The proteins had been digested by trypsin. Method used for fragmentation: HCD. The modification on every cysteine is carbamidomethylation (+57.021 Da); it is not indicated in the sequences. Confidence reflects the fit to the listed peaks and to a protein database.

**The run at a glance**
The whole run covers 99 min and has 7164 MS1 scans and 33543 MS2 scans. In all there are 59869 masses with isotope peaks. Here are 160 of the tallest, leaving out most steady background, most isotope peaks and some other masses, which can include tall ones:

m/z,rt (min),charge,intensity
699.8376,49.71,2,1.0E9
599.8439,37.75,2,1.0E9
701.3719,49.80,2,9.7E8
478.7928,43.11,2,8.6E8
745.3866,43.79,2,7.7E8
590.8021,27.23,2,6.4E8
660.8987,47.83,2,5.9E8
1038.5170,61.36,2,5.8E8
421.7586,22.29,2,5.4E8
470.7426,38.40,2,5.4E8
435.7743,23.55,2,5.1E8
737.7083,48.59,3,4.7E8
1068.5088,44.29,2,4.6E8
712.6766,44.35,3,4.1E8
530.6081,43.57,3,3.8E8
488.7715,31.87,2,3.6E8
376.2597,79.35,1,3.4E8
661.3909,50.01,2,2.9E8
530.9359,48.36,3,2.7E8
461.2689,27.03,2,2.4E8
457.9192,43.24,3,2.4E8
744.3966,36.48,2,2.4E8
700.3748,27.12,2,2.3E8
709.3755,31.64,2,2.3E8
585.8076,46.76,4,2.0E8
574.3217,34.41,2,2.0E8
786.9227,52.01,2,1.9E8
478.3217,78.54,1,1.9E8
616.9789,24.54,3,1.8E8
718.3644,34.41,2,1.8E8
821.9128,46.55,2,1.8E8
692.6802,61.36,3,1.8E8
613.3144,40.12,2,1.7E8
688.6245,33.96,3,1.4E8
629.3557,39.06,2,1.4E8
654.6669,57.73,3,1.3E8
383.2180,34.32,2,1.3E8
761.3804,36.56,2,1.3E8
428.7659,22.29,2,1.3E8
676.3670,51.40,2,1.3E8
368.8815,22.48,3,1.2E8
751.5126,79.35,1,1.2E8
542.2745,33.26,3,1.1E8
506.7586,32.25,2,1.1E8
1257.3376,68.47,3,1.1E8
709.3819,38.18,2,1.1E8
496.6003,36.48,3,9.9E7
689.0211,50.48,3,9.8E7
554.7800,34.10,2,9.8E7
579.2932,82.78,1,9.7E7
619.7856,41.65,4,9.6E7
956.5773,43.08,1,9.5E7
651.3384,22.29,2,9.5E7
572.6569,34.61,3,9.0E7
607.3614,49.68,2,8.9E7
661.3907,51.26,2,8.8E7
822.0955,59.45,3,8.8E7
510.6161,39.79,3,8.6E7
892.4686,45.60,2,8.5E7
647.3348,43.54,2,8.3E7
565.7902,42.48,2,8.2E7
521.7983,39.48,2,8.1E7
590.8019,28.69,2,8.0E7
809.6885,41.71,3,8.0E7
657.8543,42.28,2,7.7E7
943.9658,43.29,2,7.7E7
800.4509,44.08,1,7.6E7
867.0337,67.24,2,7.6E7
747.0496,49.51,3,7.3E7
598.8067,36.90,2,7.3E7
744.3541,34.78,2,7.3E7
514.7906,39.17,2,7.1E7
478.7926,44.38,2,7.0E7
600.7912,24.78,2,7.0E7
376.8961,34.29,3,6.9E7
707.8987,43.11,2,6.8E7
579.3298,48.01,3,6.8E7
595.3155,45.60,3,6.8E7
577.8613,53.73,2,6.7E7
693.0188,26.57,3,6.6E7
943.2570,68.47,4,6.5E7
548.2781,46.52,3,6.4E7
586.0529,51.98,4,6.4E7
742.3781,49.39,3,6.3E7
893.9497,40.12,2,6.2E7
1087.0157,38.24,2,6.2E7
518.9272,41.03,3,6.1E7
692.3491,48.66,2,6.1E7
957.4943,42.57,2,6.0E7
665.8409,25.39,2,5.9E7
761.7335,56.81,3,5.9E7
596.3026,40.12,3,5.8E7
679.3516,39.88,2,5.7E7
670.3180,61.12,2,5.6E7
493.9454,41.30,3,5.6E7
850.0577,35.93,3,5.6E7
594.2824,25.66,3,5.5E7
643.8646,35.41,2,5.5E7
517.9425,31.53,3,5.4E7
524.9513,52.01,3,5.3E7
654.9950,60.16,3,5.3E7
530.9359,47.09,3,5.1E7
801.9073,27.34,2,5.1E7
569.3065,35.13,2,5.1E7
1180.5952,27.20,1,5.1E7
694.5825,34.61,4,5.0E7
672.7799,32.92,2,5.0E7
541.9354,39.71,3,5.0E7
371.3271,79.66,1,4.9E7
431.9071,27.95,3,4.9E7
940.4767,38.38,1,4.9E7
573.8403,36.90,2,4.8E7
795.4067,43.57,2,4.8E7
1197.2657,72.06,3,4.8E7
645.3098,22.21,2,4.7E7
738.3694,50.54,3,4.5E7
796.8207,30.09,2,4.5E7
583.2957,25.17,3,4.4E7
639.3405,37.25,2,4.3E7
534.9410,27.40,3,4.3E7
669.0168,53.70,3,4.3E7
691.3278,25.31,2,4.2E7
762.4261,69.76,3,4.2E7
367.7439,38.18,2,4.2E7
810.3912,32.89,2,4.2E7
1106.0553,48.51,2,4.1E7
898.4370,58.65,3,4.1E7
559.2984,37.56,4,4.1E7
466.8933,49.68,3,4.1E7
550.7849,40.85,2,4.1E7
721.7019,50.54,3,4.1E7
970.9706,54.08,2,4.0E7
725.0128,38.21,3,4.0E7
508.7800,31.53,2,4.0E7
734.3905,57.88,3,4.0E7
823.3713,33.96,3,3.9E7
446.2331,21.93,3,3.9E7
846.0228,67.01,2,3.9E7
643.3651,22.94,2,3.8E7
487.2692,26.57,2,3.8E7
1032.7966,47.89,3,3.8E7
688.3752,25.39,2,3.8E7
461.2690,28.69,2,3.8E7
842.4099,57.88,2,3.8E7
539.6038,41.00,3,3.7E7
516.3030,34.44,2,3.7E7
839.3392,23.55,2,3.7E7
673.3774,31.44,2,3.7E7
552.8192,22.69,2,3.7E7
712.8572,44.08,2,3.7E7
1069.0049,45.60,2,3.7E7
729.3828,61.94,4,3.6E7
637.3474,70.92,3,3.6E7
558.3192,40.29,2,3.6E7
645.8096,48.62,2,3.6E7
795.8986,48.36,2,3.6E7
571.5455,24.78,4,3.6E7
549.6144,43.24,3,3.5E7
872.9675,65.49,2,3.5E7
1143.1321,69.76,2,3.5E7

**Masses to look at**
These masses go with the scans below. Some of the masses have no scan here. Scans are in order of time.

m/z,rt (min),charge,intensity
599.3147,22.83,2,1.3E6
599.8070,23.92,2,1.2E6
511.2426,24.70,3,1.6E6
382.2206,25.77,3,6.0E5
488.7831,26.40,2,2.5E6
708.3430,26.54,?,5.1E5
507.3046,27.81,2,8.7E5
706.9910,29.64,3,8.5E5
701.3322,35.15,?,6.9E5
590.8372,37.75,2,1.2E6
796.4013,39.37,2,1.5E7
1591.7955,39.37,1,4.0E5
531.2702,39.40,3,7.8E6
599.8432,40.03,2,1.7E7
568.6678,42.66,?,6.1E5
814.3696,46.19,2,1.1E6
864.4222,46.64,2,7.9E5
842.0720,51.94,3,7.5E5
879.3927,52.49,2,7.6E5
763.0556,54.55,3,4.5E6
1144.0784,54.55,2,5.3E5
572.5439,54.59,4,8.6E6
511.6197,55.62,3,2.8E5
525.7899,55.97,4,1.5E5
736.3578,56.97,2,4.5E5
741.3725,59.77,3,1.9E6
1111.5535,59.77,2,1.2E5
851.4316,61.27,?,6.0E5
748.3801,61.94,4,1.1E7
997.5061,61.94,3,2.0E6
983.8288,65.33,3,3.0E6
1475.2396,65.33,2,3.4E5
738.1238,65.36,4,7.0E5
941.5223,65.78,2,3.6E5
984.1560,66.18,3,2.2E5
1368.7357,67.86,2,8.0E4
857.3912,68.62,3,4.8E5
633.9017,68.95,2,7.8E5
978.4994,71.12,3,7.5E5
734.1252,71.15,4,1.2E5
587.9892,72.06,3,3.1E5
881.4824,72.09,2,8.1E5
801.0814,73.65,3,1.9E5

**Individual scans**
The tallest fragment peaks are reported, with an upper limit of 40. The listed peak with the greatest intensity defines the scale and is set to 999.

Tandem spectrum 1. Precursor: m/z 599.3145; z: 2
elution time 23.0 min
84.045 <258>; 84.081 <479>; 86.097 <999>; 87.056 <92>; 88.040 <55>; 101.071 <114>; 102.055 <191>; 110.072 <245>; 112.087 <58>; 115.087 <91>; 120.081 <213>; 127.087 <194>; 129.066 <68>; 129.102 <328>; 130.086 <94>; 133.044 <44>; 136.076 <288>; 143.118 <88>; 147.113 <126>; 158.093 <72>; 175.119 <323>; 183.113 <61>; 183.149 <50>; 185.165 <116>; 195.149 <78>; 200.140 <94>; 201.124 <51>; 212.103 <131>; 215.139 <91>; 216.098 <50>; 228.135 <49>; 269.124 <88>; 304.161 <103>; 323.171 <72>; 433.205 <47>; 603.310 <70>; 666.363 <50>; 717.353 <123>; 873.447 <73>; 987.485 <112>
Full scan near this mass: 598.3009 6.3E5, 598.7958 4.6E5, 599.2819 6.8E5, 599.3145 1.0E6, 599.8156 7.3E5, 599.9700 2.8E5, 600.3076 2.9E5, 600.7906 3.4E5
Likeliest peptide: IPNGVNGIEER, confident
Marked peaks: 86.097 (imm. L/I), 175.119 (y1+), 84.045 (imm. E-H2O), 102.055 (imm. E), 717.353 (y6+), 987.485 (y9+), 304.161 (y2+), 87.056 (imm. N), 269.124 (int. PNG), 873.447 (y8+), 158.093 (y1-NH3+), 603.310 (y5+), 112.087 (imm. R-NH3), 183.149 (a2+), 433.205 (y3+)

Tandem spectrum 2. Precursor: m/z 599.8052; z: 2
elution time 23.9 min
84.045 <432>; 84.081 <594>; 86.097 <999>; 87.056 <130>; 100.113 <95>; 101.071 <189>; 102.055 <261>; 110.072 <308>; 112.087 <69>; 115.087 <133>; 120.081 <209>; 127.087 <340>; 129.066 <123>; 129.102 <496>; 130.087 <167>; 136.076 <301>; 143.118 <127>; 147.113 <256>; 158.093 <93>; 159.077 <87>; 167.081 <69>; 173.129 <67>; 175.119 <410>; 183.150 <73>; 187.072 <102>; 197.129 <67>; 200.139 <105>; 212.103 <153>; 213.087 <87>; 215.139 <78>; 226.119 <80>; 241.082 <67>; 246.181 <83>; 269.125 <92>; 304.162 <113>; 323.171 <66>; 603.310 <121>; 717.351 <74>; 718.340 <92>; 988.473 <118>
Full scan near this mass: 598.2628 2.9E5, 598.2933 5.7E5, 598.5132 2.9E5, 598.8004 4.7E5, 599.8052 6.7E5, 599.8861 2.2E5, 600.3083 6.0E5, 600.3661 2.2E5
Relative to scan 1, this peptide measures about 0.98 Da heavier. Recurring here: scan 1's y1+, y2+ and y5+. Moved by the same mass: scan 1's y6+ to 718.340, y9+ to 988.473.
Likeliest peptide: IPNGVN[+0.9840]GIEER, tentative; IPN[+0.9840]GVNGLEER, doubtful; IPNGVN[+0.9840]GLEER, doubtful
Marked peaks (first sequence): 86.097 (imm. L/I), 84.045 (imm. E-H2O), 175.119 (y1+), 102.055 (imm. E), 87.056 (imm. N), 603.310 (y5+), 988.473 (y9+), 304.162 (y2+), 158.093 (y1-NH3+), 269.125 (int. PNG), 718.340 (y6+), 183.150 (a2+), 112.087 (imm. R-NH3)

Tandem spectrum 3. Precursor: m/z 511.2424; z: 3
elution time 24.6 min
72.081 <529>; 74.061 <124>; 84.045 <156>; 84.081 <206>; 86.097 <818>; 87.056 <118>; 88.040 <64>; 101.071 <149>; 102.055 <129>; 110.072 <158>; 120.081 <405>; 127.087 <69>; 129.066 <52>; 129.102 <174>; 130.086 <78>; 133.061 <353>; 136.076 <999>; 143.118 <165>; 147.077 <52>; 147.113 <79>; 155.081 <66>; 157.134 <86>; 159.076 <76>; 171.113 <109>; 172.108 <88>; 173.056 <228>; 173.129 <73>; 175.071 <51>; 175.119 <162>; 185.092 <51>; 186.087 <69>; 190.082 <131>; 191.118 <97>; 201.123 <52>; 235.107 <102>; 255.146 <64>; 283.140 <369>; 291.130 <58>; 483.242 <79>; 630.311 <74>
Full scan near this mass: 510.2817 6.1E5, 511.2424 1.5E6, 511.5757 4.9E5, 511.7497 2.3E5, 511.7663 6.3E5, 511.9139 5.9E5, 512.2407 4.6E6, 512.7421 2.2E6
Likeliest peptide: VALDSDATEFGGHGR, fairly confident
Marked peaks: 86.097 (imm. L/I), 72.081 (imm. V), 120.081 (imm. F), 143.118 (a2+), 175.119 (y1+), 110.072 (imm. H), 84.045 (imm. E-H2O), 102.055 (imm. E), 74.061 (imm. T), 171.113 (b2+), 483.242 (y5+), 630.311 (y6+), 88.040 (imm. D)

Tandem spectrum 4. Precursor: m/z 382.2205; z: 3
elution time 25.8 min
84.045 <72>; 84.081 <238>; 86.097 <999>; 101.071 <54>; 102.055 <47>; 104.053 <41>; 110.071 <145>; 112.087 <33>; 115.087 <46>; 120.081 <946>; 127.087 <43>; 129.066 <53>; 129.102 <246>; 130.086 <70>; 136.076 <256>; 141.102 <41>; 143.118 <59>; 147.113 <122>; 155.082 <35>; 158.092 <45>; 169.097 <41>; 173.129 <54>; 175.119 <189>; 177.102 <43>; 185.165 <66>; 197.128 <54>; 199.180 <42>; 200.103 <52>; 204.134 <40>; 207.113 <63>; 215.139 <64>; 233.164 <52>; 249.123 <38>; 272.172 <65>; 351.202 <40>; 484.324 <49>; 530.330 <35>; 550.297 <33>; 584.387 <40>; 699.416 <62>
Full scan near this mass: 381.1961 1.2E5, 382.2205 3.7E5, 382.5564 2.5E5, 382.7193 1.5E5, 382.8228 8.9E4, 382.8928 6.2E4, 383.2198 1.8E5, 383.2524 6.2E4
Likeliest peptide: FGAAVDALKPR, fairly confident
Marked peaks: 86.097 (imm. L/I), 120.081 (imm. F), 84.081 (imm. K-NH3), 175.119 (y1+), 272.172 (y2+), 699.416 (y6+), 101.071 (int. GA-CO), 129.066 (int. GA), 200.103 (int. GAA), 158.092 (y1-NH3+), 177.102 (a2+), 584.387 (y5+), 112.087 (imm. R-NH3)

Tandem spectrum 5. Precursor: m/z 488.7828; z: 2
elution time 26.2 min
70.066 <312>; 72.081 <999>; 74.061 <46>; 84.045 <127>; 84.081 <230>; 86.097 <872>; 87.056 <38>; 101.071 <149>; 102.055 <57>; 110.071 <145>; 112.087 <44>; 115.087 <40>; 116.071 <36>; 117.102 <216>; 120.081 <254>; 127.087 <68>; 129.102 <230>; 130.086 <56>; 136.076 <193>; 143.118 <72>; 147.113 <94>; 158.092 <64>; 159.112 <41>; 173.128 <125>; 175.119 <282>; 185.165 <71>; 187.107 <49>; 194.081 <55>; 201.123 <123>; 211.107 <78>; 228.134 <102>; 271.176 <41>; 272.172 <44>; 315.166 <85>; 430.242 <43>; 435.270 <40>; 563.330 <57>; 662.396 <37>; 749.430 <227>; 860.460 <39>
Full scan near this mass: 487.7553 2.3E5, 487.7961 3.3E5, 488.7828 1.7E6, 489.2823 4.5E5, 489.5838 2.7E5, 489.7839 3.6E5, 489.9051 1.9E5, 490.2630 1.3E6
Likeliest peptide: VQSVQFIR, confident
Marked peaks: 72.081 (imm. V), 86.097 (imm. L/I), 175.119 (y1+), 120.081 (imm. F), 749.430 (y6+), 101.071 (imm. Q), 84.045 (imm. Q-NH3), 228.134 (b2+), 315.166 (b3+), 211.107 (b2-NH3+), 158.092 (y1-NH3+), 563.330 (y4+), 187.107 (int. SV), 112.087 (imm. R-NH3), 430.242 (y7-H2O++), 159.112 (int. SV-CO), 271.176 (y2-NH3+), 435.270 (y3+), 860.460 (y7-NH3+), 662.396 (y5+)

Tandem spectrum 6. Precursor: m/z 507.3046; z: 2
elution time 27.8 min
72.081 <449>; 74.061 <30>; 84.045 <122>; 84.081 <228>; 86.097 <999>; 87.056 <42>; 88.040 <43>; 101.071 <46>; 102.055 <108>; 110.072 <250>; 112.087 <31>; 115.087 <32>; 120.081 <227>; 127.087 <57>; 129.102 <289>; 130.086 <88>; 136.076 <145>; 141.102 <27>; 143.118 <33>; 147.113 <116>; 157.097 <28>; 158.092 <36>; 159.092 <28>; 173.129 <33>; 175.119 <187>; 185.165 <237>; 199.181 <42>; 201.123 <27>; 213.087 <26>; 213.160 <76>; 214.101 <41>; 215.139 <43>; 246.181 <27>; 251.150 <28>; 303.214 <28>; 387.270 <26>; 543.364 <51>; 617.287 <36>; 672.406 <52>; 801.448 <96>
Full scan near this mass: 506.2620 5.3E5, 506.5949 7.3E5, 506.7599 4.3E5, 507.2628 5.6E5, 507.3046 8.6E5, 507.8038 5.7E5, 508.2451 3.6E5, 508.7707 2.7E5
Likeliest peptide: VLEEGVVIR, confident
Marked peaks: 86.097 (imm. L/I), 72.081 (imm. V), 129.102 (int. GV-CO), 185.165 (a2+), 175.119 (y1+), 84.045 (imm. E-H2O), 102.055 (imm. E), 801.448 (y7+), 213.160 (b2+), 672.406 (y6+), 543.364 (y5+), 158.092 (y1-NH3+), 112.087 (imm. R-NH3), 157.097 (int. GV), 387.270 (y3+)

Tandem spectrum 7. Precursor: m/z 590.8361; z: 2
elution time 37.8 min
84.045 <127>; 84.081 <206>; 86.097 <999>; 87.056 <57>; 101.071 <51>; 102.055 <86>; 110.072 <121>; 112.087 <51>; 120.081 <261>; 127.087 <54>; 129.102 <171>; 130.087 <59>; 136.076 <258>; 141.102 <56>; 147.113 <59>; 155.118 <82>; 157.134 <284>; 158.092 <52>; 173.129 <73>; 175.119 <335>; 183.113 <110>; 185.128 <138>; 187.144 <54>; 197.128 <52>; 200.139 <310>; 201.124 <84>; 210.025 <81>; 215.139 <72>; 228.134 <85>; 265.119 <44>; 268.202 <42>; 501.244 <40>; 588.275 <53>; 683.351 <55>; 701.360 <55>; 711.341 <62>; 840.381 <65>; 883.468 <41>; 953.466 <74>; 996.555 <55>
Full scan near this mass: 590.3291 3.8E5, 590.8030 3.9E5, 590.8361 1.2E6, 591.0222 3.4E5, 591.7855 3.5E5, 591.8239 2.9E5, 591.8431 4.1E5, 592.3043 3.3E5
Likeliest peptide: no reliable match

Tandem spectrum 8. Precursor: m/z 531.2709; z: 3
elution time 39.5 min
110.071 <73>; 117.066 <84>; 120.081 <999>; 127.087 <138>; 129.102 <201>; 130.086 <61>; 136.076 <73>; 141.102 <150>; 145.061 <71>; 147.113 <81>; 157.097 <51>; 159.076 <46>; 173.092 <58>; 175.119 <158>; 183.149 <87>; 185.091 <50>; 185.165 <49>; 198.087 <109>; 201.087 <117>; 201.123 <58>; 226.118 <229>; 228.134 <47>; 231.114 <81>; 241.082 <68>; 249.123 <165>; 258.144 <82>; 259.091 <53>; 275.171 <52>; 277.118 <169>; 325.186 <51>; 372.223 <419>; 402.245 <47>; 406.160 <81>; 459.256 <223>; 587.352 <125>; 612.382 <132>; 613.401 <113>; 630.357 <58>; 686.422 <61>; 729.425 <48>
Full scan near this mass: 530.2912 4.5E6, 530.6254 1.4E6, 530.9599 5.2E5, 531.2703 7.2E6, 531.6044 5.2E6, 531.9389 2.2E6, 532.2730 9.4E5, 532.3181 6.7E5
Likeliest peptide: GSAEFEELVK[+43.0058]SPQK, fairly confident
Marked peaks: 120.081 (imm. F), 372.223 (y3+), 226.118 (int. PQ), 459.256 (y4+), 129.102 (y1-H2O+), 277.118 (int. EF), 249.123 (int. EF-CO), 201.087 (int. AE), 198.087 (b3-H2O+), 117.066 (a2+), 258.144 (y2-NH3+), 147.113 (y1+), 406.160 (int. EFE), 145.061 (b2+), 241.082 (int. EE-H2O), 130.086 (y1-NH3+), 630.357 (y5+), 173.092 (int. AE-CO), 259.091 (int. EE), 275.171 (y2+), 157.097 (int. SP-CO), 185.091 (int. SP), 729.425 (y6+), 159.076 (int. SA)

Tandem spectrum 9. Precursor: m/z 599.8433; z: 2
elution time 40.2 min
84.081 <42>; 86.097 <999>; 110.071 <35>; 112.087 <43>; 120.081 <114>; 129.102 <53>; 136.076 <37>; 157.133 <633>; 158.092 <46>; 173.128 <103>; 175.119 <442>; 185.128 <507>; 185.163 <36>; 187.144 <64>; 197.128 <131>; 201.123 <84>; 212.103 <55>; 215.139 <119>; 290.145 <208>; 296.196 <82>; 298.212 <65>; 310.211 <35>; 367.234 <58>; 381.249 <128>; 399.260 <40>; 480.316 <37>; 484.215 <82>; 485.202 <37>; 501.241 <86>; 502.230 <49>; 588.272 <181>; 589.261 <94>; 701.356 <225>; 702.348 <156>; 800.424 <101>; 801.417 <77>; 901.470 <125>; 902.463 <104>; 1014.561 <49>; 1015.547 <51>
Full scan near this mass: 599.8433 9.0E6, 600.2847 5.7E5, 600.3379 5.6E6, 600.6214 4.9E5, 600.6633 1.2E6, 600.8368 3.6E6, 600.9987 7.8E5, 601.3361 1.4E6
Likeliest peptide: AILTVLSPNDR, confident
Marked peaks: 86.097 (imm. L/I), 157.133 (a2+), 185.128 (b2+), 175.119 (y1+), 701.356 (y6+), 290.145 (y2+), 588.272 (y5+), 197.128 (int. LT-H2O), 381.249 (b4-H2O+), 901.470 (y8+), 215.139 (int. LT), 173.128 (int. TV-CO), 800.424 (y7+), 501.241 (y4+), 201.123 (int. TV), 484.215 (y4-NH3+), 298.212 (b3+), 187.144 (int. LT-CO), 212.103 (int. PN), 1014.561 (y9+), 158.092 (y1-NH3+), 112.087 (imm. R-NH3), 399.260 (b4+), 480.316 (b5-H2O+)

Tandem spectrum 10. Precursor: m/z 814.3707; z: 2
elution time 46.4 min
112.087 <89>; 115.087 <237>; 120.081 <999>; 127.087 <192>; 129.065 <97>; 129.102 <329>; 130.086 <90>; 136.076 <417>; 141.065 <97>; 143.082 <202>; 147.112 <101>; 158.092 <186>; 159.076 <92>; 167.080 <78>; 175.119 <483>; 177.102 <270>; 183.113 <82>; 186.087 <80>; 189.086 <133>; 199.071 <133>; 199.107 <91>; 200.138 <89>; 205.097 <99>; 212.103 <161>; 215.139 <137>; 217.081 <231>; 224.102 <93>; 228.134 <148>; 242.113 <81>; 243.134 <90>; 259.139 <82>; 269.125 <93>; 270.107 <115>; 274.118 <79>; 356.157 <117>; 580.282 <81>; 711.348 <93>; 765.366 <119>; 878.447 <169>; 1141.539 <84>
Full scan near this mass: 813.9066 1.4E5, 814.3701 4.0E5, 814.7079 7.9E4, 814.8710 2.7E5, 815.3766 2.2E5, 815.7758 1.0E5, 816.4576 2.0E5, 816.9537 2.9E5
Likeliest peptide: AASEEFDLNAFNSGR, fairly confident
Marked peaks: 120.081 (imm. F), 175.119 (y1+), 115.087 (a2+), 143.082 (b2+), 158.092 (y1-NH3+), 878.447 (y8+), 212.103 (b3-H2O+), 765.366 (y7+), 112.087 (imm. R-NH3), 580.282 (y5+)

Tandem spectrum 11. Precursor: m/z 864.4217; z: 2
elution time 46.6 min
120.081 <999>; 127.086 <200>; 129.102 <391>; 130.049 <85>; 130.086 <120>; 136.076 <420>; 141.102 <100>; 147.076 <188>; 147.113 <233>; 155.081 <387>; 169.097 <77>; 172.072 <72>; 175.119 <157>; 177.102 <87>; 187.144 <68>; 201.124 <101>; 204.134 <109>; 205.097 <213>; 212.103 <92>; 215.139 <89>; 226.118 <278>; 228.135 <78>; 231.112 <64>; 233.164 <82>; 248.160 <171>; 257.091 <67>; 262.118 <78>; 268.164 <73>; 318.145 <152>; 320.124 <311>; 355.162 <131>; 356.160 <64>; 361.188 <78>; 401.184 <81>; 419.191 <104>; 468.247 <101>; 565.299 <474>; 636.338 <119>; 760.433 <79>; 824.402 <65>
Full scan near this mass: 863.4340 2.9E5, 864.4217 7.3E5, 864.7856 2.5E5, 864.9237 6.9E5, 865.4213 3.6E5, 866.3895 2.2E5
Likeliest peptide: FGDLNGGANFVAPGYTK, fairly confident
Marked peaks: 120.081 (imm. F), 565.299 (y5+), 136.076 (imm. Y), 129.102 (y1-H2O+), 155.081 (int. PG), 320.124 (b3+), 226.118 (int. APG), 147.113 (y1+), 205.097 (b2+), 127.086 (int. PG-CO), 248.160 (y2+), 318.145 (int. PGY), 130.086 (y1-NH3+), 636.338 (y6+), 419.191 (int. PGYT), 468.247 (y4+), 141.102 (int. AP-CO), 177.102 (a2+), 361.188 (int. NFV), 262.118 (int. NF), 228.135 (int. LN), 169.097 (int. AP), 268.164 (int. VAP), 172.072 (int. NG)

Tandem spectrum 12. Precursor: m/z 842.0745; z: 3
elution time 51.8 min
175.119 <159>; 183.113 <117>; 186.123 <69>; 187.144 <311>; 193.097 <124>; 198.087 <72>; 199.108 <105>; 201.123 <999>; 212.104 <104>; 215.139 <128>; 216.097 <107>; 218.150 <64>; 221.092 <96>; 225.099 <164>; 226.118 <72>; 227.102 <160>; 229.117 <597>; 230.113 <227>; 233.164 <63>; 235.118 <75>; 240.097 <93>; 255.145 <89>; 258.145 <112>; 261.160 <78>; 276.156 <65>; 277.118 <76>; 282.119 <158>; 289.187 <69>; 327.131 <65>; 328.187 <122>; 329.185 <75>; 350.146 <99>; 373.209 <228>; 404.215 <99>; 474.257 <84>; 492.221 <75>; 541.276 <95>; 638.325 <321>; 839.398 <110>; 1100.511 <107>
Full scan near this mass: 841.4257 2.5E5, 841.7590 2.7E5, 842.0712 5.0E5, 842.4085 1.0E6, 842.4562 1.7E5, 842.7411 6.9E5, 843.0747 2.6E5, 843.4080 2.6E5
Likeliest peptide: DLVTQQSLGYGYVNFSNPHDAAK, fairly confident
Marked peaks: 201.123 (a2+), 229.117 (b2+), 638.325 (y6+), 230.113 (int. TQ), 193.097 (int. GY-CO), 328.187 (b3+), 258.145 (int. SLG), 839.398 (y8+), 216.097 (int. QS), 1100.511 (y10+), 212.104 (int. NP), 350.146 (int. PHD), 404.215 (y4+), 221.092 (int. GY), 541.276 (y5+), 492.221 (int. PHDAA), 329.185 (int. VTQ), 235.118 (int. PH), 198.087 (int. QS-H2O), 289.187 (y3+), 218.150 (y2+)

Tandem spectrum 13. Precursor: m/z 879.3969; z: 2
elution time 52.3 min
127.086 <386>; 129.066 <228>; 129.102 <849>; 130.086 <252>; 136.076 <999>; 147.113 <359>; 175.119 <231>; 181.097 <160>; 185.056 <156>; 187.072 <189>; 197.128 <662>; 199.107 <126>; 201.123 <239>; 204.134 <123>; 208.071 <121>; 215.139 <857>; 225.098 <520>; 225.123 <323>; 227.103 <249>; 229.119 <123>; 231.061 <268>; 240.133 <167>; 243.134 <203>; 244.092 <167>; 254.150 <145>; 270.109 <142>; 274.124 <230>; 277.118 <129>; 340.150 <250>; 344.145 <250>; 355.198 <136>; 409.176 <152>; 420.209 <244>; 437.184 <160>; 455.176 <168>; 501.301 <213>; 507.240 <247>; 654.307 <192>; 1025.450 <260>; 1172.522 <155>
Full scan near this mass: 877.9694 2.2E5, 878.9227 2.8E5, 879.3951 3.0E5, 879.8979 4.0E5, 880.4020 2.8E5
Likeliest peptide: EIDDLFGGEQFSSGEK, fairly confident
Marked peaks: 215.139 (a2+), 129.102 (y1-H2O+), 147.113 (y1+), 225.123 (b2-H2O+), 1025.450 (y10+), 130.086 (y1-NH3+), 340.150 (b3-H2O+), 344.145 (int. IDD), 507.240 (y5+), 420.209 (y4+), 243.134 (b2+), 654.307 (y6+), 455.176 (b4-H2O+), 244.092 (int. GGE), 1172.522 (y11+)

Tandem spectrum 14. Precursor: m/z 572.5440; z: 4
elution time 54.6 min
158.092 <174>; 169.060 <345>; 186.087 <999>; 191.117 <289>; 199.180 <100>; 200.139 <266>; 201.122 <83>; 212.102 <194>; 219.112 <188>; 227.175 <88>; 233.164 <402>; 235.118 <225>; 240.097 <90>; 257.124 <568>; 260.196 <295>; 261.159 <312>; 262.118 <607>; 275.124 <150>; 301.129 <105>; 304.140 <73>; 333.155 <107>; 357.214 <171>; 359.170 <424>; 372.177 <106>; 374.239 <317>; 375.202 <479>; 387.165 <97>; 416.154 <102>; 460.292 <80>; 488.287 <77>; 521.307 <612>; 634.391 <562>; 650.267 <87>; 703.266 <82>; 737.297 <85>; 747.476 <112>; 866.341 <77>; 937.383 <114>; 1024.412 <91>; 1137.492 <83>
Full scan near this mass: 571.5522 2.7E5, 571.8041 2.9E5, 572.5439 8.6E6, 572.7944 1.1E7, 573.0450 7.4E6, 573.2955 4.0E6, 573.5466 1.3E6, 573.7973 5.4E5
Likeliest peptide: ANAFLSPHHYDSEAILFNIK, fairly confident
Marked peaks: 186.087 (b2+), 521.307 (y4+), 262.118 (int. FN), 257.124 (b3+), 634.391 (y5+), 375.202 (int. LFN), 169.060 (b2-NH3+), 374.239 (y3+), 261.159 (y4++), 260.196 (y2+), 191.117 (int. AF-CO), 235.118 (int. PH), 219.112 (int. AF), 158.092 (a2+), 357.214 (y3-NH3+), 275.124 (int. HH), 747.476 (y6+), 333.155 (int. NAF), 372.177 (int. PHH), 301.129 (int. HY), 416.154 (int. HYD), 199.180 (int. IL-CO), 387.165 (b4-NH3+), 240.097 (b3-NH3+), 227.175 (int. IL), 650.267 (int. PHHYD), 737.297 (int. PHHYDS), 201.122 (int. LS), 488.287 (int. ILFN)

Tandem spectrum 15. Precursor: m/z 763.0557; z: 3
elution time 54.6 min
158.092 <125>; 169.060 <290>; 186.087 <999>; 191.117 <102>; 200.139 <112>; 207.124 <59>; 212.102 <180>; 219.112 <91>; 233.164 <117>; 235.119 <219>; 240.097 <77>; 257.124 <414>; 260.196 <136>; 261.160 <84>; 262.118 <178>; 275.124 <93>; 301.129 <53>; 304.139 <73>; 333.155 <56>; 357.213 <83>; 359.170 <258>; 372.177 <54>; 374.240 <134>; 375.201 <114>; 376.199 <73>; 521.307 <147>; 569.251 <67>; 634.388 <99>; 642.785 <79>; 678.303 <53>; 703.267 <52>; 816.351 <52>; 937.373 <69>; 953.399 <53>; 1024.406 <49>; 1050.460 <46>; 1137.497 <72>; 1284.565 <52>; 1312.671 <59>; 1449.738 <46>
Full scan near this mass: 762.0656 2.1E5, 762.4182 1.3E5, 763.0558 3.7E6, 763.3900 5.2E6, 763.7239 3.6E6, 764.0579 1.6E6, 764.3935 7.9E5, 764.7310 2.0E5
Same neutral mass as scan 14, in a different charge state and at about the same time. Recurring here: scan 14's b2+, b3+, y2+, y3+, y4+, y4++ and y5+.
Likeliest peptide: ANAFLSPHHYDSEAILFNIK, fairly confident
Marked peaks: 186.087 (b2+), 257.124 (b3+), 169.060 (b2-NH3+), 235.119 (int. PH), 262.118 (int. FN), 521.307 (y4+), 260.196 (y2+), 374.240 (y3+), 158.092 (a2+), 375.201 (int. LFN), 191.117 (int. AF-CO), 634.388 (y5+), 275.124 (int. HH), 219.112 (int. AF), 261.160 (y4++), 357.213 (y3-NH3+), 240.097 (b3-NH3+), 1312.671 (y11+), 207.124 (int. PH-CO), 333.155 (int. NAF), 372.177 (int. PHH), 301.129 (int. HY), 1449.738 (y12+)

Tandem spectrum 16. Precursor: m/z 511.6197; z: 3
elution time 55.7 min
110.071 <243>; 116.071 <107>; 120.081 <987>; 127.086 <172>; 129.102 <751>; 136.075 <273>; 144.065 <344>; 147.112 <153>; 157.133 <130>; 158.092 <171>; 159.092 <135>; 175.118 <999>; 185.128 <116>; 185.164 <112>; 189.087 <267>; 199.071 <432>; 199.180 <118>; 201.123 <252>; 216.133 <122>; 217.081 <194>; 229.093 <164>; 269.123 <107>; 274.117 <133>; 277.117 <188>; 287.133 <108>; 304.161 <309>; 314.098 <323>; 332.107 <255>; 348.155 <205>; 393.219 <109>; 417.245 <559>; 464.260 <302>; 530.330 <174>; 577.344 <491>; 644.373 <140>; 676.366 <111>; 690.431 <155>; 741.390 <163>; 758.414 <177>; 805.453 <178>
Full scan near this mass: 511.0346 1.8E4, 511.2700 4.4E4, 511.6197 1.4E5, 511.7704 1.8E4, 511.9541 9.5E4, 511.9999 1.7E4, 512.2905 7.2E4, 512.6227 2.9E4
Likeliest peptide: SKFEALVNNLIER, confident
Marked peaks: 175.118 (y1+), 120.081 (imm. F), 417.245 (y3+), 304.161 (y2+), 348.155 (int. FEA), 758.414 (y6+), 530.330 (y4+), 158.092 (y1-NH3+), 741.390 (y6-NH3+), 644.373 (y5+), 216.133 (b2+), 676.366 (b6+), 287.133 (y2-NH3+)
Likely interfering peptide: DTDILAAFR [z=2] - 217.081 (b2+), 332.107 (b3+), 464.260 (y4+), 577.344 (y5+), 690.431 (y6+), 805.453 (y7+)

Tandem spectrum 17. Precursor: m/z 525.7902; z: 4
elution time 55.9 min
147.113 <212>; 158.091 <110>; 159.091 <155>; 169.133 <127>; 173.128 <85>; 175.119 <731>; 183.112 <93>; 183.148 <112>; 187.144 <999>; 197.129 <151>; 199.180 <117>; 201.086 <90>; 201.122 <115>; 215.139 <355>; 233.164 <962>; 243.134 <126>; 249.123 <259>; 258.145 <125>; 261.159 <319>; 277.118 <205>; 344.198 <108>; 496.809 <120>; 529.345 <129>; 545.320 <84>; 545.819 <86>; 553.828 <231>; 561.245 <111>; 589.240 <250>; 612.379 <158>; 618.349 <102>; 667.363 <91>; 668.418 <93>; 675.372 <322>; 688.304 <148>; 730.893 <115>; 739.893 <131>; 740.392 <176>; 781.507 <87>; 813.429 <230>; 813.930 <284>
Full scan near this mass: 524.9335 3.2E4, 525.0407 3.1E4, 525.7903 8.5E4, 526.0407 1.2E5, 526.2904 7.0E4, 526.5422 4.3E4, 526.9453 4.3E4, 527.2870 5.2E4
Likeliest peptide: FLTLFENENGHIRLLQR, confident
Marked peaks: 187.144 (int. LT-CO), 233.164 (a2+), 175.119 (y1+), 215.139 (int. LT), 675.372 (y11++), 261.159 (b2+), 813.930 (y13++ isotope), 249.123 (int. FE-CO), 553.828 (y9++), 813.429 (y13++), 277.118 (int. FE), 740.392 (y12++ isotope), 197.129 (int. LT-H2O), 739.893 (y12++), 529.345 (y4+), 496.809 (y8++), 730.893 (y12-H2O++), 158.091 (y1-NH3+), 344.198 (b3-H2O+), 618.349 (y10++), 668.418 (y5-NH3+), 781.507 (y6-NH3+), 545.819 (y9-NH3++ isotope), 545.320 (y9-NH3++)

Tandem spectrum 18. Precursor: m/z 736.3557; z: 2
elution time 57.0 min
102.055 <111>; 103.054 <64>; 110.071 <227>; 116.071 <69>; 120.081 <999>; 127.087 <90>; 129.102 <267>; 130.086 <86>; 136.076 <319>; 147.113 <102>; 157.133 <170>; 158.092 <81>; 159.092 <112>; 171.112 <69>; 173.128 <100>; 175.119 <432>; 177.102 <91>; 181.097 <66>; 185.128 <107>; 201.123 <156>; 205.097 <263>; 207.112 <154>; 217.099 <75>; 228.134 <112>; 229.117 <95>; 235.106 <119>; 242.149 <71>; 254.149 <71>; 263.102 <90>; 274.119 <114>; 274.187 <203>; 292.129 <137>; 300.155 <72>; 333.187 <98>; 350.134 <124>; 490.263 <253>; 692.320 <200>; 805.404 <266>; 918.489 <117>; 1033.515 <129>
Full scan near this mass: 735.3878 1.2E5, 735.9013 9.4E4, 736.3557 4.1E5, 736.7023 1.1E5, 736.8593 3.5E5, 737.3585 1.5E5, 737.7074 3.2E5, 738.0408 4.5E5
Likeliest peptide: FGSFDILSDSEVR, confident
Marked peaks: 120.081 (imm. F), 175.119 (y1+), 805.404 (y7+), 205.097 (b2+), 490.263 (y4+), 274.187 (y2+), 692.320 (y6+), 201.123 (int. LS), 207.112 (int. SF-CO), 292.129 (b3+), 1033.515 (y9+), 350.134 (int. SFD), 235.106 (int. SF), 918.489 (y8+), 274.119 (b3-H2O+), 102.055 (imm. E), 173.128 (int. LS-CO), 229.117 (int. DI), 177.102 (a2+), 263.102 (int. FD), 158.092 (y1-NH3+)

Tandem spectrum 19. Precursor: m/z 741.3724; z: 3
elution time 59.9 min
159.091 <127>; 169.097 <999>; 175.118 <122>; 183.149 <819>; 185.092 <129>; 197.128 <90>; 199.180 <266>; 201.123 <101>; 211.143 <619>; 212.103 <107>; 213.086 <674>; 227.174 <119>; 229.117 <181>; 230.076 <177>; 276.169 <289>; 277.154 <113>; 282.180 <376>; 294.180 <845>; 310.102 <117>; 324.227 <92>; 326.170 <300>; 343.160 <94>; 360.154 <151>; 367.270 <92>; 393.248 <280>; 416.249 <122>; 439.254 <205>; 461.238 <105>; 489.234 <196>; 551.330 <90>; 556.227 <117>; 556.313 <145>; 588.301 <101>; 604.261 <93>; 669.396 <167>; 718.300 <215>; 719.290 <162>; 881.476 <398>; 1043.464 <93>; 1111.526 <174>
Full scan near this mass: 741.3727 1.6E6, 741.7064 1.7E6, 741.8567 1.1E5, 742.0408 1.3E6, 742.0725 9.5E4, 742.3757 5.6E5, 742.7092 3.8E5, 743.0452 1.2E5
Likeliest peptide: APLIDNPDFKDDPDLYVFK, fairly confident
Marked peaks: 169.097 (b2+), 294.180 (y2+), 881.476 (y7+), 282.180 (b3+), 326.170 (int. PDL), 276.169 (y2-H2O+), 393.248 (y3+), 718.300 (int. PDFKDD), 439.254 (int. PLID), 489.234 (int. PDLY), 1111.526 (y9+), 669.396 (y5+), 360.154 (int. PDF), 556.313 (y4+), 277.154 (y2-NH3+), 588.301 (int. PDLYV), 343.160 (int. IDN), 324.227 (int. PLI), 197.128 (y3++)

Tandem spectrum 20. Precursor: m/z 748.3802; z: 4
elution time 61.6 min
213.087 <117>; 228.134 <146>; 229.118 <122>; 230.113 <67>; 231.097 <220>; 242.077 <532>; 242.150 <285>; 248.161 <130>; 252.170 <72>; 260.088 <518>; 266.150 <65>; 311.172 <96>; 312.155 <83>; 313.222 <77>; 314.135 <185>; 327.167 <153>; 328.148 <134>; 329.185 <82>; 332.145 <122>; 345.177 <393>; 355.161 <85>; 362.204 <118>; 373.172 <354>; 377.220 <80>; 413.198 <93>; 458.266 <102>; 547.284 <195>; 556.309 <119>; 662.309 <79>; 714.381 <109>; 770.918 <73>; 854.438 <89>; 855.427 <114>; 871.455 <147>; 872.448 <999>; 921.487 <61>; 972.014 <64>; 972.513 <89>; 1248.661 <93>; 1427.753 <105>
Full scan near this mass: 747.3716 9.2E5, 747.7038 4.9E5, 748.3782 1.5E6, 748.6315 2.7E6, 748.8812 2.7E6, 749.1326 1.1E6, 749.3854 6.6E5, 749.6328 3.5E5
Likeliest peptide: no confident match

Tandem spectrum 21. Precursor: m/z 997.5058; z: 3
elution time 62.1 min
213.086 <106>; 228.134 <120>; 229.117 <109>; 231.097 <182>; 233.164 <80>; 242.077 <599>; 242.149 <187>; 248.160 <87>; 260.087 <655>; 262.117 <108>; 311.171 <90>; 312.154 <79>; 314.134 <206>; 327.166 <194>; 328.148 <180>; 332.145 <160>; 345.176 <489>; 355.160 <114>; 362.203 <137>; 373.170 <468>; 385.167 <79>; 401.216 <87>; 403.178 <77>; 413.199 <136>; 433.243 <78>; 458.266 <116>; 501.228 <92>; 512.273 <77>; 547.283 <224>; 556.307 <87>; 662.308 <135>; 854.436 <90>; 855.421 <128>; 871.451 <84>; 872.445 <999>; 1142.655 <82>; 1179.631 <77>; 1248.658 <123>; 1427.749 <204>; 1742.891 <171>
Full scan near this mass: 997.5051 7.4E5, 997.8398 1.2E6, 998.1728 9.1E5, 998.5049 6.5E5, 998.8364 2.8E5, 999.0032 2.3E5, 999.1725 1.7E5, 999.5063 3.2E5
Likeliest peptide: no peptide assigned

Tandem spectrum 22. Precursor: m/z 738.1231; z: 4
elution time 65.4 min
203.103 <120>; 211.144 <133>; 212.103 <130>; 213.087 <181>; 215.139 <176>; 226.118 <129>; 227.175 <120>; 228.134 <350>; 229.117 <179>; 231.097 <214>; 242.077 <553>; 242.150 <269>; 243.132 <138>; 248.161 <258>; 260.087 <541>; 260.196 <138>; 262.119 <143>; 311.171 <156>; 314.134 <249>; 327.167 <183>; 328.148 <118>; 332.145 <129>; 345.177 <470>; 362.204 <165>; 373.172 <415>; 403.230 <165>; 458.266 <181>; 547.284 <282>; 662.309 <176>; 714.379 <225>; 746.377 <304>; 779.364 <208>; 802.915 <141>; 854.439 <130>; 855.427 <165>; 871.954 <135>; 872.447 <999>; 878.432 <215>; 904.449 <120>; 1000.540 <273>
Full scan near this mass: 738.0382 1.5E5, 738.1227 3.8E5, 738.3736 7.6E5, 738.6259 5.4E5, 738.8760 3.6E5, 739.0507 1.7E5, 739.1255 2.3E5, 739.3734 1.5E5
Likeliest peptide: GSDILGAVTETVSDIGSSM[+15.9949]IKPIDNANTK, fairly confident
Marked peaks: 872.447 (y8+), 242.077 (b3-H2O+), 260.087 (b3+), 345.177 (y3-NH3+), 373.172 (b4+), 228.134 (int. GAV), 746.377 (y14++), 547.284 (y5+), 1000.540 (y9+), 242.150 (int. LGA), 248.161 (y2+), 314.134 (int. TET-H2O), 714.379 (y14-CH4SO++), 231.097 (int. TE), 213.087 (int. TE-H2O), 229.117 (int. DI), 662.309 (y6+), 855.427 (y8-NH3+), 362.204 (y3+), 802.915 (y15++), 211.144 (int. PI), 854.439 (y8-H2O+), 332.145 (int. TET), 203.103 (int. TE-CO), 227.175 (int. IL)

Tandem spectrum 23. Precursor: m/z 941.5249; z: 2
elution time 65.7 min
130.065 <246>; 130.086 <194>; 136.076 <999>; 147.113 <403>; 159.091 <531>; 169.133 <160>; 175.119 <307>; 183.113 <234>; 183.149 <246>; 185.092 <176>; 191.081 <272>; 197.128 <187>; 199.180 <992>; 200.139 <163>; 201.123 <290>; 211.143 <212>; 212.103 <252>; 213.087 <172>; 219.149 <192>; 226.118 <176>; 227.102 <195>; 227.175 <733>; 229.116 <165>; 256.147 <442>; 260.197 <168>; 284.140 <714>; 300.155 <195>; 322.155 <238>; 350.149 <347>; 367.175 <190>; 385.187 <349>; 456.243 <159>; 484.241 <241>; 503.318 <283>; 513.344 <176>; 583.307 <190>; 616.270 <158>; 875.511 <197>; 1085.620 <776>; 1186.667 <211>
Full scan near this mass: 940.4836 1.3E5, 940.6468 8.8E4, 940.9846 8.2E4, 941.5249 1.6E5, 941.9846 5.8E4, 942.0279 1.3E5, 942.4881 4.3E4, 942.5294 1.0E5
Likeliest peptide: LLADPWTPESGLVTAALK, fairly confident
Marked peaks: 199.180 (a2+), 1085.620 (y11+), 227.175 (b2+), 159.091 (imm. W), 147.113 (y1+), 385.187 (int. PWT), 503.318 (y5+), 484.241 (int. PESGL), 1186.667 (y12+), 300.155 (int. LAD), 130.086 (y1-NH3+), 367.175 (int. PWT-H2O), 583.307 (int. PESGLV), 260.197 (y2+)

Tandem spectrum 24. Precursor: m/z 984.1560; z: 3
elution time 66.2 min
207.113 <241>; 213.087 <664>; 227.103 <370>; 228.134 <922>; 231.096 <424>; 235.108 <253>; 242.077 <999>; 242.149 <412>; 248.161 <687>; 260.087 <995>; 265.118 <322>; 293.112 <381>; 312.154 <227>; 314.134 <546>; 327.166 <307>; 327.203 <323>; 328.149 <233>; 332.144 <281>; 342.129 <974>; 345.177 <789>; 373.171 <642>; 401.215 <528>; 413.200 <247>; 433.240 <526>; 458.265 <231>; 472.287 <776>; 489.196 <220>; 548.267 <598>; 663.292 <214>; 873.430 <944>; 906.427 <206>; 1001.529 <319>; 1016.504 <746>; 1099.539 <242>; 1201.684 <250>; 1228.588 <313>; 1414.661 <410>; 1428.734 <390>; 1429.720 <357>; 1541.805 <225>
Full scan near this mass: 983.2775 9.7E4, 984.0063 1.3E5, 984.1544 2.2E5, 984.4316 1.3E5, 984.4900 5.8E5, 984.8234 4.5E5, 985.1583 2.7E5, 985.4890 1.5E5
Compared with scan 22, the neutral mass is about 0.98 Da heavier. Shared peaks include that scan's b3+, b4+ and y2+. Moved by the same mass: that scan's y5+ to 548.267, y6+ to 663.292, y8+ to 873.430, y9+ to 1001.529.
Likeliest peptide: GSDILGAVTETVSDIGSSM[+15.9949]IKPIDN[+0.9840]ANTK, leaning; GSDILGAVTETVSDIGSSM[+15.9949]IKPIDNAN[+0.9840]TK, doubtful
Marked peaks (first sequence): 242.077 (b3-H2O+), 260.087 (b3+), 873.430 (y8+), 228.134 (int. GAV), 345.177 (y3-NH3+), 248.161 (y2+), 373.171 (b4+), 548.267 (y5+), 314.134 (int. TET-H2O), 433.240 (y4+), 242.149 (int. LGA), 1428.734 (y14-CH4SO+), 1001.529 (y9+), 332.144 (int. TET), 1541.805 (y15-CH4SO+), 663.292 (y6+)

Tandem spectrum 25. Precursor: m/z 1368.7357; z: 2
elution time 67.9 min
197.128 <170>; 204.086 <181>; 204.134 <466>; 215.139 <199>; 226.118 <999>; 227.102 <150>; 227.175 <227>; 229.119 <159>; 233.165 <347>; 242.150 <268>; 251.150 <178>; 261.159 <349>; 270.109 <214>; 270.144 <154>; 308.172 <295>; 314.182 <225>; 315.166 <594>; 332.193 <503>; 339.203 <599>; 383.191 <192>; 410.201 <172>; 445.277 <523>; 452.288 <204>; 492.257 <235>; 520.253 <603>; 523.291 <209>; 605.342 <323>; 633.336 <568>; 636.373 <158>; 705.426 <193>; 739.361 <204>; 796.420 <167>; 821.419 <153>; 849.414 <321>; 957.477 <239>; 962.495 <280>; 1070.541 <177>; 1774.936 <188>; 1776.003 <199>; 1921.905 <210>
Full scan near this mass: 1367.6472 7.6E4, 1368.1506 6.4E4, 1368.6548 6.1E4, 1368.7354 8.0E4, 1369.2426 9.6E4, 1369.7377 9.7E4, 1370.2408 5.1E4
Likeliest peptide: TIDPN[+0.9840]GLHLPSYSPSPQLIFIIQGK, leaning
Marked peaks: 520.253 (int. PN[+0.9840]GLH), 339.203 (int. PQL), 315.166 (y3-NH3+), 633.336 (int. PN[+0.9840]GLHL), 445.277 (y4+), 332.193 (y3+), 204.134 (y2+), 849.414 (b8+), 308.172 (int. GLH), 962.495 (b9+), 314.182 (y3-H2O+), 270.109 (int. PN[+0.9840]G), 523.291 (int. PSPQL), 452.288 (int. PQLI), 215.139 (b2+), 705.426 (y6+), 383.191 (int. PN[+0.9840]GL), 410.201 (int. PSPQ), 197.128 (b2-H2O+), 636.373 (int. PSPQLI), 821.419 (a8+)

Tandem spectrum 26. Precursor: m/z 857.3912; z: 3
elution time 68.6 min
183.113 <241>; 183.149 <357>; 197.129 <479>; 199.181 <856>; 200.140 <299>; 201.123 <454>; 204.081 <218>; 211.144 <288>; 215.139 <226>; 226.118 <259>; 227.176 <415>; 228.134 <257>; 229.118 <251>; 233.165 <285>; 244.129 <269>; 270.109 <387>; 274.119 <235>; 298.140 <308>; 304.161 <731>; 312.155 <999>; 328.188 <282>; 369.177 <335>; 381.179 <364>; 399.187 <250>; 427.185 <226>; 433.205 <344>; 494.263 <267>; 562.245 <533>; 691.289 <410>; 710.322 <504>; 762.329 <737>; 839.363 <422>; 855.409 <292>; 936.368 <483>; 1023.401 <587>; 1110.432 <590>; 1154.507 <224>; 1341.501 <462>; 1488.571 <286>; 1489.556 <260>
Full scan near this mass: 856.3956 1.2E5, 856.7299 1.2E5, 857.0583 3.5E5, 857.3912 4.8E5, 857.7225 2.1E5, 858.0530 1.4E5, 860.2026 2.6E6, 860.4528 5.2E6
Likeliest peptide: SGVFGSYDYN[+0.9840]PLLDSLEGNSGYGR at M+2, tentative
Marked peaks: 710.322 (y7+), 839.363 (y8+), 244.129 (b3+), 226.118 (b3-H2O+), 1154.507 (y11+)

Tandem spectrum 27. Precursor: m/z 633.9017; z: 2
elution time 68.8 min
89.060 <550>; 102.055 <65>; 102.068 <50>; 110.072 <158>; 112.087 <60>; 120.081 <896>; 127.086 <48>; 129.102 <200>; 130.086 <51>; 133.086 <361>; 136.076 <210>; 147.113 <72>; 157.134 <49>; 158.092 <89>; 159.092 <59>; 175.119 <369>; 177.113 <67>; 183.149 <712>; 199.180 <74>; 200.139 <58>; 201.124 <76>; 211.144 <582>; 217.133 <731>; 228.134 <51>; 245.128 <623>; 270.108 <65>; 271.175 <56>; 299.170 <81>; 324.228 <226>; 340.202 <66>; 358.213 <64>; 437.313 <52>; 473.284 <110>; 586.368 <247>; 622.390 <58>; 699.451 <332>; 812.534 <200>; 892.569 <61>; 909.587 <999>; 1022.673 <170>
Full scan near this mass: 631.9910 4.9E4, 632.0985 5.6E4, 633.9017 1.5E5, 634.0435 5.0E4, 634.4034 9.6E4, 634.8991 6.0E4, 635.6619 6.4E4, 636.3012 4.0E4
Likeliest peptide: FPLPLIINALR, confident
Marked peaks: 909.587 (y8+), 120.081 (imm. F), 217.133 (a2+), 183.149 (int. PL-CO), 245.128 (b2+), 211.144 (int. PL), 175.119 (y1+), 699.451 (y6+), 586.368 (y5+), 324.228 (int. LPL), 812.534 (y7+), 1022.673 (y9+), 473.284 (y4+), 158.092 (y1-NH3+), 299.170 (int. INA), 340.202 (b3-H2O+), 358.213 (b3+), 892.569 (y8-NH3+), 112.087 (imm. R-NH3), 622.390 (int. PLIINA), 200.139 (int. IN-CO), 271.175 (y2-NH3+), 437.313 (int. LPLI), 228.134 (int. IN)

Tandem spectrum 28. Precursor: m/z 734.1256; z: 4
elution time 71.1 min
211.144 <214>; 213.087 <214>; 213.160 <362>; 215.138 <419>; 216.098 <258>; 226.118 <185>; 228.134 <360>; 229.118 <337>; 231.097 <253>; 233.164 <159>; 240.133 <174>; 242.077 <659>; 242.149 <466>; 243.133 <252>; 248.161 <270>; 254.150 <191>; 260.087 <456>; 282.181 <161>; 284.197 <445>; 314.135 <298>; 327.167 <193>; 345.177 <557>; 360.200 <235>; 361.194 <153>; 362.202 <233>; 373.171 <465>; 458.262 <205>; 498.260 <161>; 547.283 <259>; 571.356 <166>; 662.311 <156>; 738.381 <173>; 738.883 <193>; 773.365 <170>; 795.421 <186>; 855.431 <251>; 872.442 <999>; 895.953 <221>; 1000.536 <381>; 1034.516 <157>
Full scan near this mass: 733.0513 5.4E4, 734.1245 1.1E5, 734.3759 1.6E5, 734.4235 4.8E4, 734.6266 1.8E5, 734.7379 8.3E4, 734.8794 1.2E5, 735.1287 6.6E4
Relative to scan 22, this peptide measures about 15.99 Da lighter. The peaks in common include scan 22's b3+, b4+, y2+, y3+, y5+, y6+, y8+ and y9+. Shifted by that mass, divided by the ion's charge: scan 22's y14++ to 738.381.
Likeliest peptide: GSDILGAVTETVSDIGSSMIKPIDNANTK, fairly confident
Marked peaks: 872.442 (y8+), 242.077 (b3-H2O+), 345.177 (y3-NH3+), 242.149 (int. LGA), 373.171 (b4+), 260.087 (b3+), 284.197 (int. ILG), 1000.536 (y9+), 228.134 (int. GAV), 229.118 (int. DI), 248.161 (y2+), 547.283 (y5+), 216.098 (int. NT), 231.097 (int. TE), 855.431 (y8-NH3+), 362.202 (y3+), 895.953 (y17++), 211.144 (int. PI), 213.087 (int. TE-H2O), 738.883 (y14++ isotope), 738.381 (y14++), 662.311 (y6+)

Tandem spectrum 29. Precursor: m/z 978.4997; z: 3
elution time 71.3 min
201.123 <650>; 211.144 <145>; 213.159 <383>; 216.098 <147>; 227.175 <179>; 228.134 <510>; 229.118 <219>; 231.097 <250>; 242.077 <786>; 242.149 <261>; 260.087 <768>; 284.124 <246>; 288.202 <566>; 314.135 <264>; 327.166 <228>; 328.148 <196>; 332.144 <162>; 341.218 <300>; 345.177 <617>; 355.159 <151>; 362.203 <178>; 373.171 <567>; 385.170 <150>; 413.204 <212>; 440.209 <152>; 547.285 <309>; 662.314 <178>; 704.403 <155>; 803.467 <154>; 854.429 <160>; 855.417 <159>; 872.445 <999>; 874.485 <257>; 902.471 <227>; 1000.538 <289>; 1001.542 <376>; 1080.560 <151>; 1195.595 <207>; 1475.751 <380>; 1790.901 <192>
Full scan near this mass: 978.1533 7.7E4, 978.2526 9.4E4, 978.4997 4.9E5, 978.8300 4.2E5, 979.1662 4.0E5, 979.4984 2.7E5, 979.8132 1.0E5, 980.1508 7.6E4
The same neutral mass as scan 28, in a different charge state and at about the same time. The peaks in common include that scan's b3+, b4+, y3+, y5+, y6+, y8+ and y9+.
Likeliest peptide: GSDILGAVTETVSDIGSSMIKPIDNANTK, fairly confident
Marked peaks: 872.445 (y8+), 242.077 (b3-H2O+), 260.087 (b3+), 201.123 (int. VT), 345.177 (y3-NH3+), 373.171 (b4+), 228.134 (int. GAV), 1475.751 (y14+), 547.285 (y5+), 341.218 (int. LGAV), 1000.538 (y9+), 314.135 (int. TET-H2O), 242.149 (int. LGA), 231.097 (int. TE), 229.118 (int. DI), 1790.901 (y17+), 227.175 (int. IL), 362.203 (y3+), 662.314 (y6+), 332.144 (int. TET), 854.429 (y8-H2O+), 855.417 (y8-NH3+), 355.159 (b4-H2O+), 216.098 (int. NT), 211.144 (int. PI)

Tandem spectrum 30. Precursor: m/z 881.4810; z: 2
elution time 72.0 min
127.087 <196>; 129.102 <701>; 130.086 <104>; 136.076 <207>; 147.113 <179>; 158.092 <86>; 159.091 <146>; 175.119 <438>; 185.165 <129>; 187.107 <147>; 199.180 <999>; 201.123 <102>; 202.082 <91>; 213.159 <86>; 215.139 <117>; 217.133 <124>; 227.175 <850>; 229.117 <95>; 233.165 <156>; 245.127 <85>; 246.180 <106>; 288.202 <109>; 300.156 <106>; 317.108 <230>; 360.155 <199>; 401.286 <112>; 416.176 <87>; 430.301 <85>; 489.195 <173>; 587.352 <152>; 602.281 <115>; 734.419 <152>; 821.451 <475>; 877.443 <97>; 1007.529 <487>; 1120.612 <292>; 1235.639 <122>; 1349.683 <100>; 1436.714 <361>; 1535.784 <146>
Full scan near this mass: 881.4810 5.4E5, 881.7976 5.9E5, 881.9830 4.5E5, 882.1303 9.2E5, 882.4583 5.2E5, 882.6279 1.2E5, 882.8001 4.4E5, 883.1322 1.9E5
Likeliest peptide: LLVSNDLWSFGELLR, confident
Marked peaks: 199.180 (a2+), 227.175 (b2+), 1007.529 (y8+), 821.451 (y7+), 175.119 (y1+), 1436.714 (y12+), 1120.612 (y9+), 317.108 (int. SND), 587.352 (y5+), 734.419 (y6+), 187.107 (int. VS), 1535.784 (y13+), 159.091 (imm. W), 185.165 (int. LV-CO), 1235.639 (y10+), 401.286 (y3+), 288.202 (y2+), 300.156 (int. GEL), 201.123 (int. DL-CO), 1349.683 (y11+), 229.117 (int. DL), 202.082 (int. SN), 416.176 (int. VSND), 158.092 (y1-NH3+), 213.159 (int. LV)

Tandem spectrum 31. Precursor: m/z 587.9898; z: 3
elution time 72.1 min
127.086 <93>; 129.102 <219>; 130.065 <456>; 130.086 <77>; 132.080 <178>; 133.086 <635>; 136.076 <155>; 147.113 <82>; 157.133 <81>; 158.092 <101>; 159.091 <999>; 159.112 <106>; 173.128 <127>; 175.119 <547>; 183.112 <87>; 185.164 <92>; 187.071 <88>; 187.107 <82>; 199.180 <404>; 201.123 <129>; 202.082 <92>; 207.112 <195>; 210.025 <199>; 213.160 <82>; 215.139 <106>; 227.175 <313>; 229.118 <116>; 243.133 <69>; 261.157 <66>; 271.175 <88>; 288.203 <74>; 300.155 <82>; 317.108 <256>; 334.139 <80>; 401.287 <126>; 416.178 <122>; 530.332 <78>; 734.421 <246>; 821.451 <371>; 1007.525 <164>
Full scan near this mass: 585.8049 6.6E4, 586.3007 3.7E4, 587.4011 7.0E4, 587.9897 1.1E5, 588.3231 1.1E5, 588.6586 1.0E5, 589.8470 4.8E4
The same neutral mass as scan 30, in a different charge state and at about the same time. Shared peaks include scan 30's b2+, y1+, y2+, y3+, y6+, y7+ and y8+.
Likeliest peptide: LLVSNDLWSFGELLR, confident
Marked peaks: 159.091 (imm. W), 175.119 (y1+), 199.180 (a2+), 821.451 (y7+), 227.175 (b2+), 317.108 (int. SND), 734.421 (y6+), 1007.525 (y8+), 201.123 (int. DL-CO), 401.287 (y3+), 416.178 (int. VSND), 229.118 (int. DL), 215.139 (int. EL-CO), 159.112 (int. VS-CO), 158.092 (y1-NH3+), 185.164 (int. LV-CO), 202.082 (int. SN), 271.175 (y2-NH3+), 187.071 (int. GE), 213.160 (int. LV), 300.155 (int. GEL), 187.107 (int. VS), 334.139 (int. FGE), 530.332 (y4+), 288.203 (y2+), 243.133 (int. EL)

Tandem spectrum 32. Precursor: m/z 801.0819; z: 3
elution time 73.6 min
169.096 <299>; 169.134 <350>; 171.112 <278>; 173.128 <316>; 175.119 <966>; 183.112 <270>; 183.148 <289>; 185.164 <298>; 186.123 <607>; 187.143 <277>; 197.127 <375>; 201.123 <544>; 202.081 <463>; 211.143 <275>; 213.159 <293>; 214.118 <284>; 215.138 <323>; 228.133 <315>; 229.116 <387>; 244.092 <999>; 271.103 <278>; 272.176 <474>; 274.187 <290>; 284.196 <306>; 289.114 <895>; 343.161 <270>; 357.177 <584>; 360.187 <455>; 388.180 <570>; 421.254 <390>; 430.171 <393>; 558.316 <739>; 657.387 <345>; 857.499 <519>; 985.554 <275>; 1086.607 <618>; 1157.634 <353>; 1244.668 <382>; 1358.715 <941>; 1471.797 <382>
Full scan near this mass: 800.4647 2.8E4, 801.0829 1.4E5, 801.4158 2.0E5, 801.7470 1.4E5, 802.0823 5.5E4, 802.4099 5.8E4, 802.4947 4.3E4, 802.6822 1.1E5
Likeliest peptide: SSNVLDQWINSATQSLVHFVR, confident
Marked peaks: 244.092 (int. DQ), 175.119 (y1+), 1358.715 (y12+), 289.114 (b3+), 558.316 (y4+), 1086.607 (y9+), 186.123 (int. NV-CO), 357.177 (int. LDQ), 388.180 (b4+), 201.123 (int. SL), 857.499 (y7+), 202.081 (int. SN), 360.187 (a4+), 430.171 (int. DQW), 421.254 (y3+), 229.116 (int. LD), 1471.797 (y13+), 1244.668 (y11+), 1157.634 (y10+), 657.387 (y5+), 173.128 (int. SL-CO), 228.133 (int. IN), 185.164 (int. VL-CO), 213.159 (int. VL), 274.187 (y2+), 214.118 (int. NV), 271.103 (b3-H2O+), 985.554 (y8+), 183.112 (int. SL-H2O)

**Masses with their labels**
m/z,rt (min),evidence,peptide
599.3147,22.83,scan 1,IPNGVNGIEER
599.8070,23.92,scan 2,IPNGVN[+0.9840]GIEER (site uncertain)
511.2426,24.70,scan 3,VALDSDATEFGGHGR
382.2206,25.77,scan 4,FGAAVDALKPR
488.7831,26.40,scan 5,VQSVQFIR
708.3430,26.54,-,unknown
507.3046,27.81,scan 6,VLEEGVVIR
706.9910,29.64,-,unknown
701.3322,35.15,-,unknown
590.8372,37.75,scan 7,unknown
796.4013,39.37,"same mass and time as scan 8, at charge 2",GSAEFEELVK[+43.0058]SPQK
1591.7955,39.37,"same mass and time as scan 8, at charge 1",GSAEFEELVK[+43.0058]SPQK
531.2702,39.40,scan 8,GSAEFEELVK[+43.0058]SPQK
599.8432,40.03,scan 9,AILTVLSPNDR
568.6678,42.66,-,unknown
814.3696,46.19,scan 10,AASEEFDLNAFNSGR
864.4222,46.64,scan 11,FGDLNGGANFVAPGYTK
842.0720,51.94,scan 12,DLVTQQSLGYGYVNFSNPHDAAK
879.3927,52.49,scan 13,EIDDLFGGEQFSSGEK
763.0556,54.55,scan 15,ANAFLSPHHYDSEAILFNIK
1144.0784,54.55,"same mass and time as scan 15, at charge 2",ANAFLSPHHYDSEAILFNIK
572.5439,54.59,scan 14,ANAFLSPHHYDSEAILFNIK
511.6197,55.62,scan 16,SKFEALVNNLIER
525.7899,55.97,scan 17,FLTLFENENGHIRLLQR
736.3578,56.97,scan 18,FGSFDILSDSEVR
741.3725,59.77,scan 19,APLIDNPDFKDDPDLYVFK
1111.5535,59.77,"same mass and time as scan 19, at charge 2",APLIDNPDFKDDPDLYVFK
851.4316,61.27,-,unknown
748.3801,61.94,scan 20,unknown
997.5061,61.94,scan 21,unknown
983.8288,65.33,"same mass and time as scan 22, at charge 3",GSDILGAVTETVSDIGSSM[+15.9949]IKPIDNANTK
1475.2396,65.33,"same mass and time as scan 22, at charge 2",GSDILGAVTETVSDIGSSM[+15.9949]IKPIDNANTK
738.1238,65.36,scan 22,GSDILGAVTETVSDIGSSM[+15.9949]IKPIDNANTK
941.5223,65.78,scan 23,LLADPWTPESGLVTAALK
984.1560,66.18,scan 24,GSDILGAVTETVSDIGSSM[+15.9949]IKPIDN[+0.9840]ANTK (site uncertain)
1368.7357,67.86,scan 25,TIDPN[+0.9840]GLHLPSYSPSPQLIFIIQGK (uncertain)
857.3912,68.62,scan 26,SGVFGSYDYN[+0.9840]PLLDSLEGNSGYGR at M+2 (uncertain)
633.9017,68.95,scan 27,FPLPLIINALR
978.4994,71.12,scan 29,GSDILGAVTETVSDIGSSMIKPIDNANTK
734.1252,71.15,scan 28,GSDILGAVTETVSDIGSSMIKPIDNANTK
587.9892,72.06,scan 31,LLVSNDLWSFGELLR
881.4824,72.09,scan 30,LLVSNDLWSFGELLR
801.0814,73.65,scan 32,SSNVLDQWINSATQSLVHFVR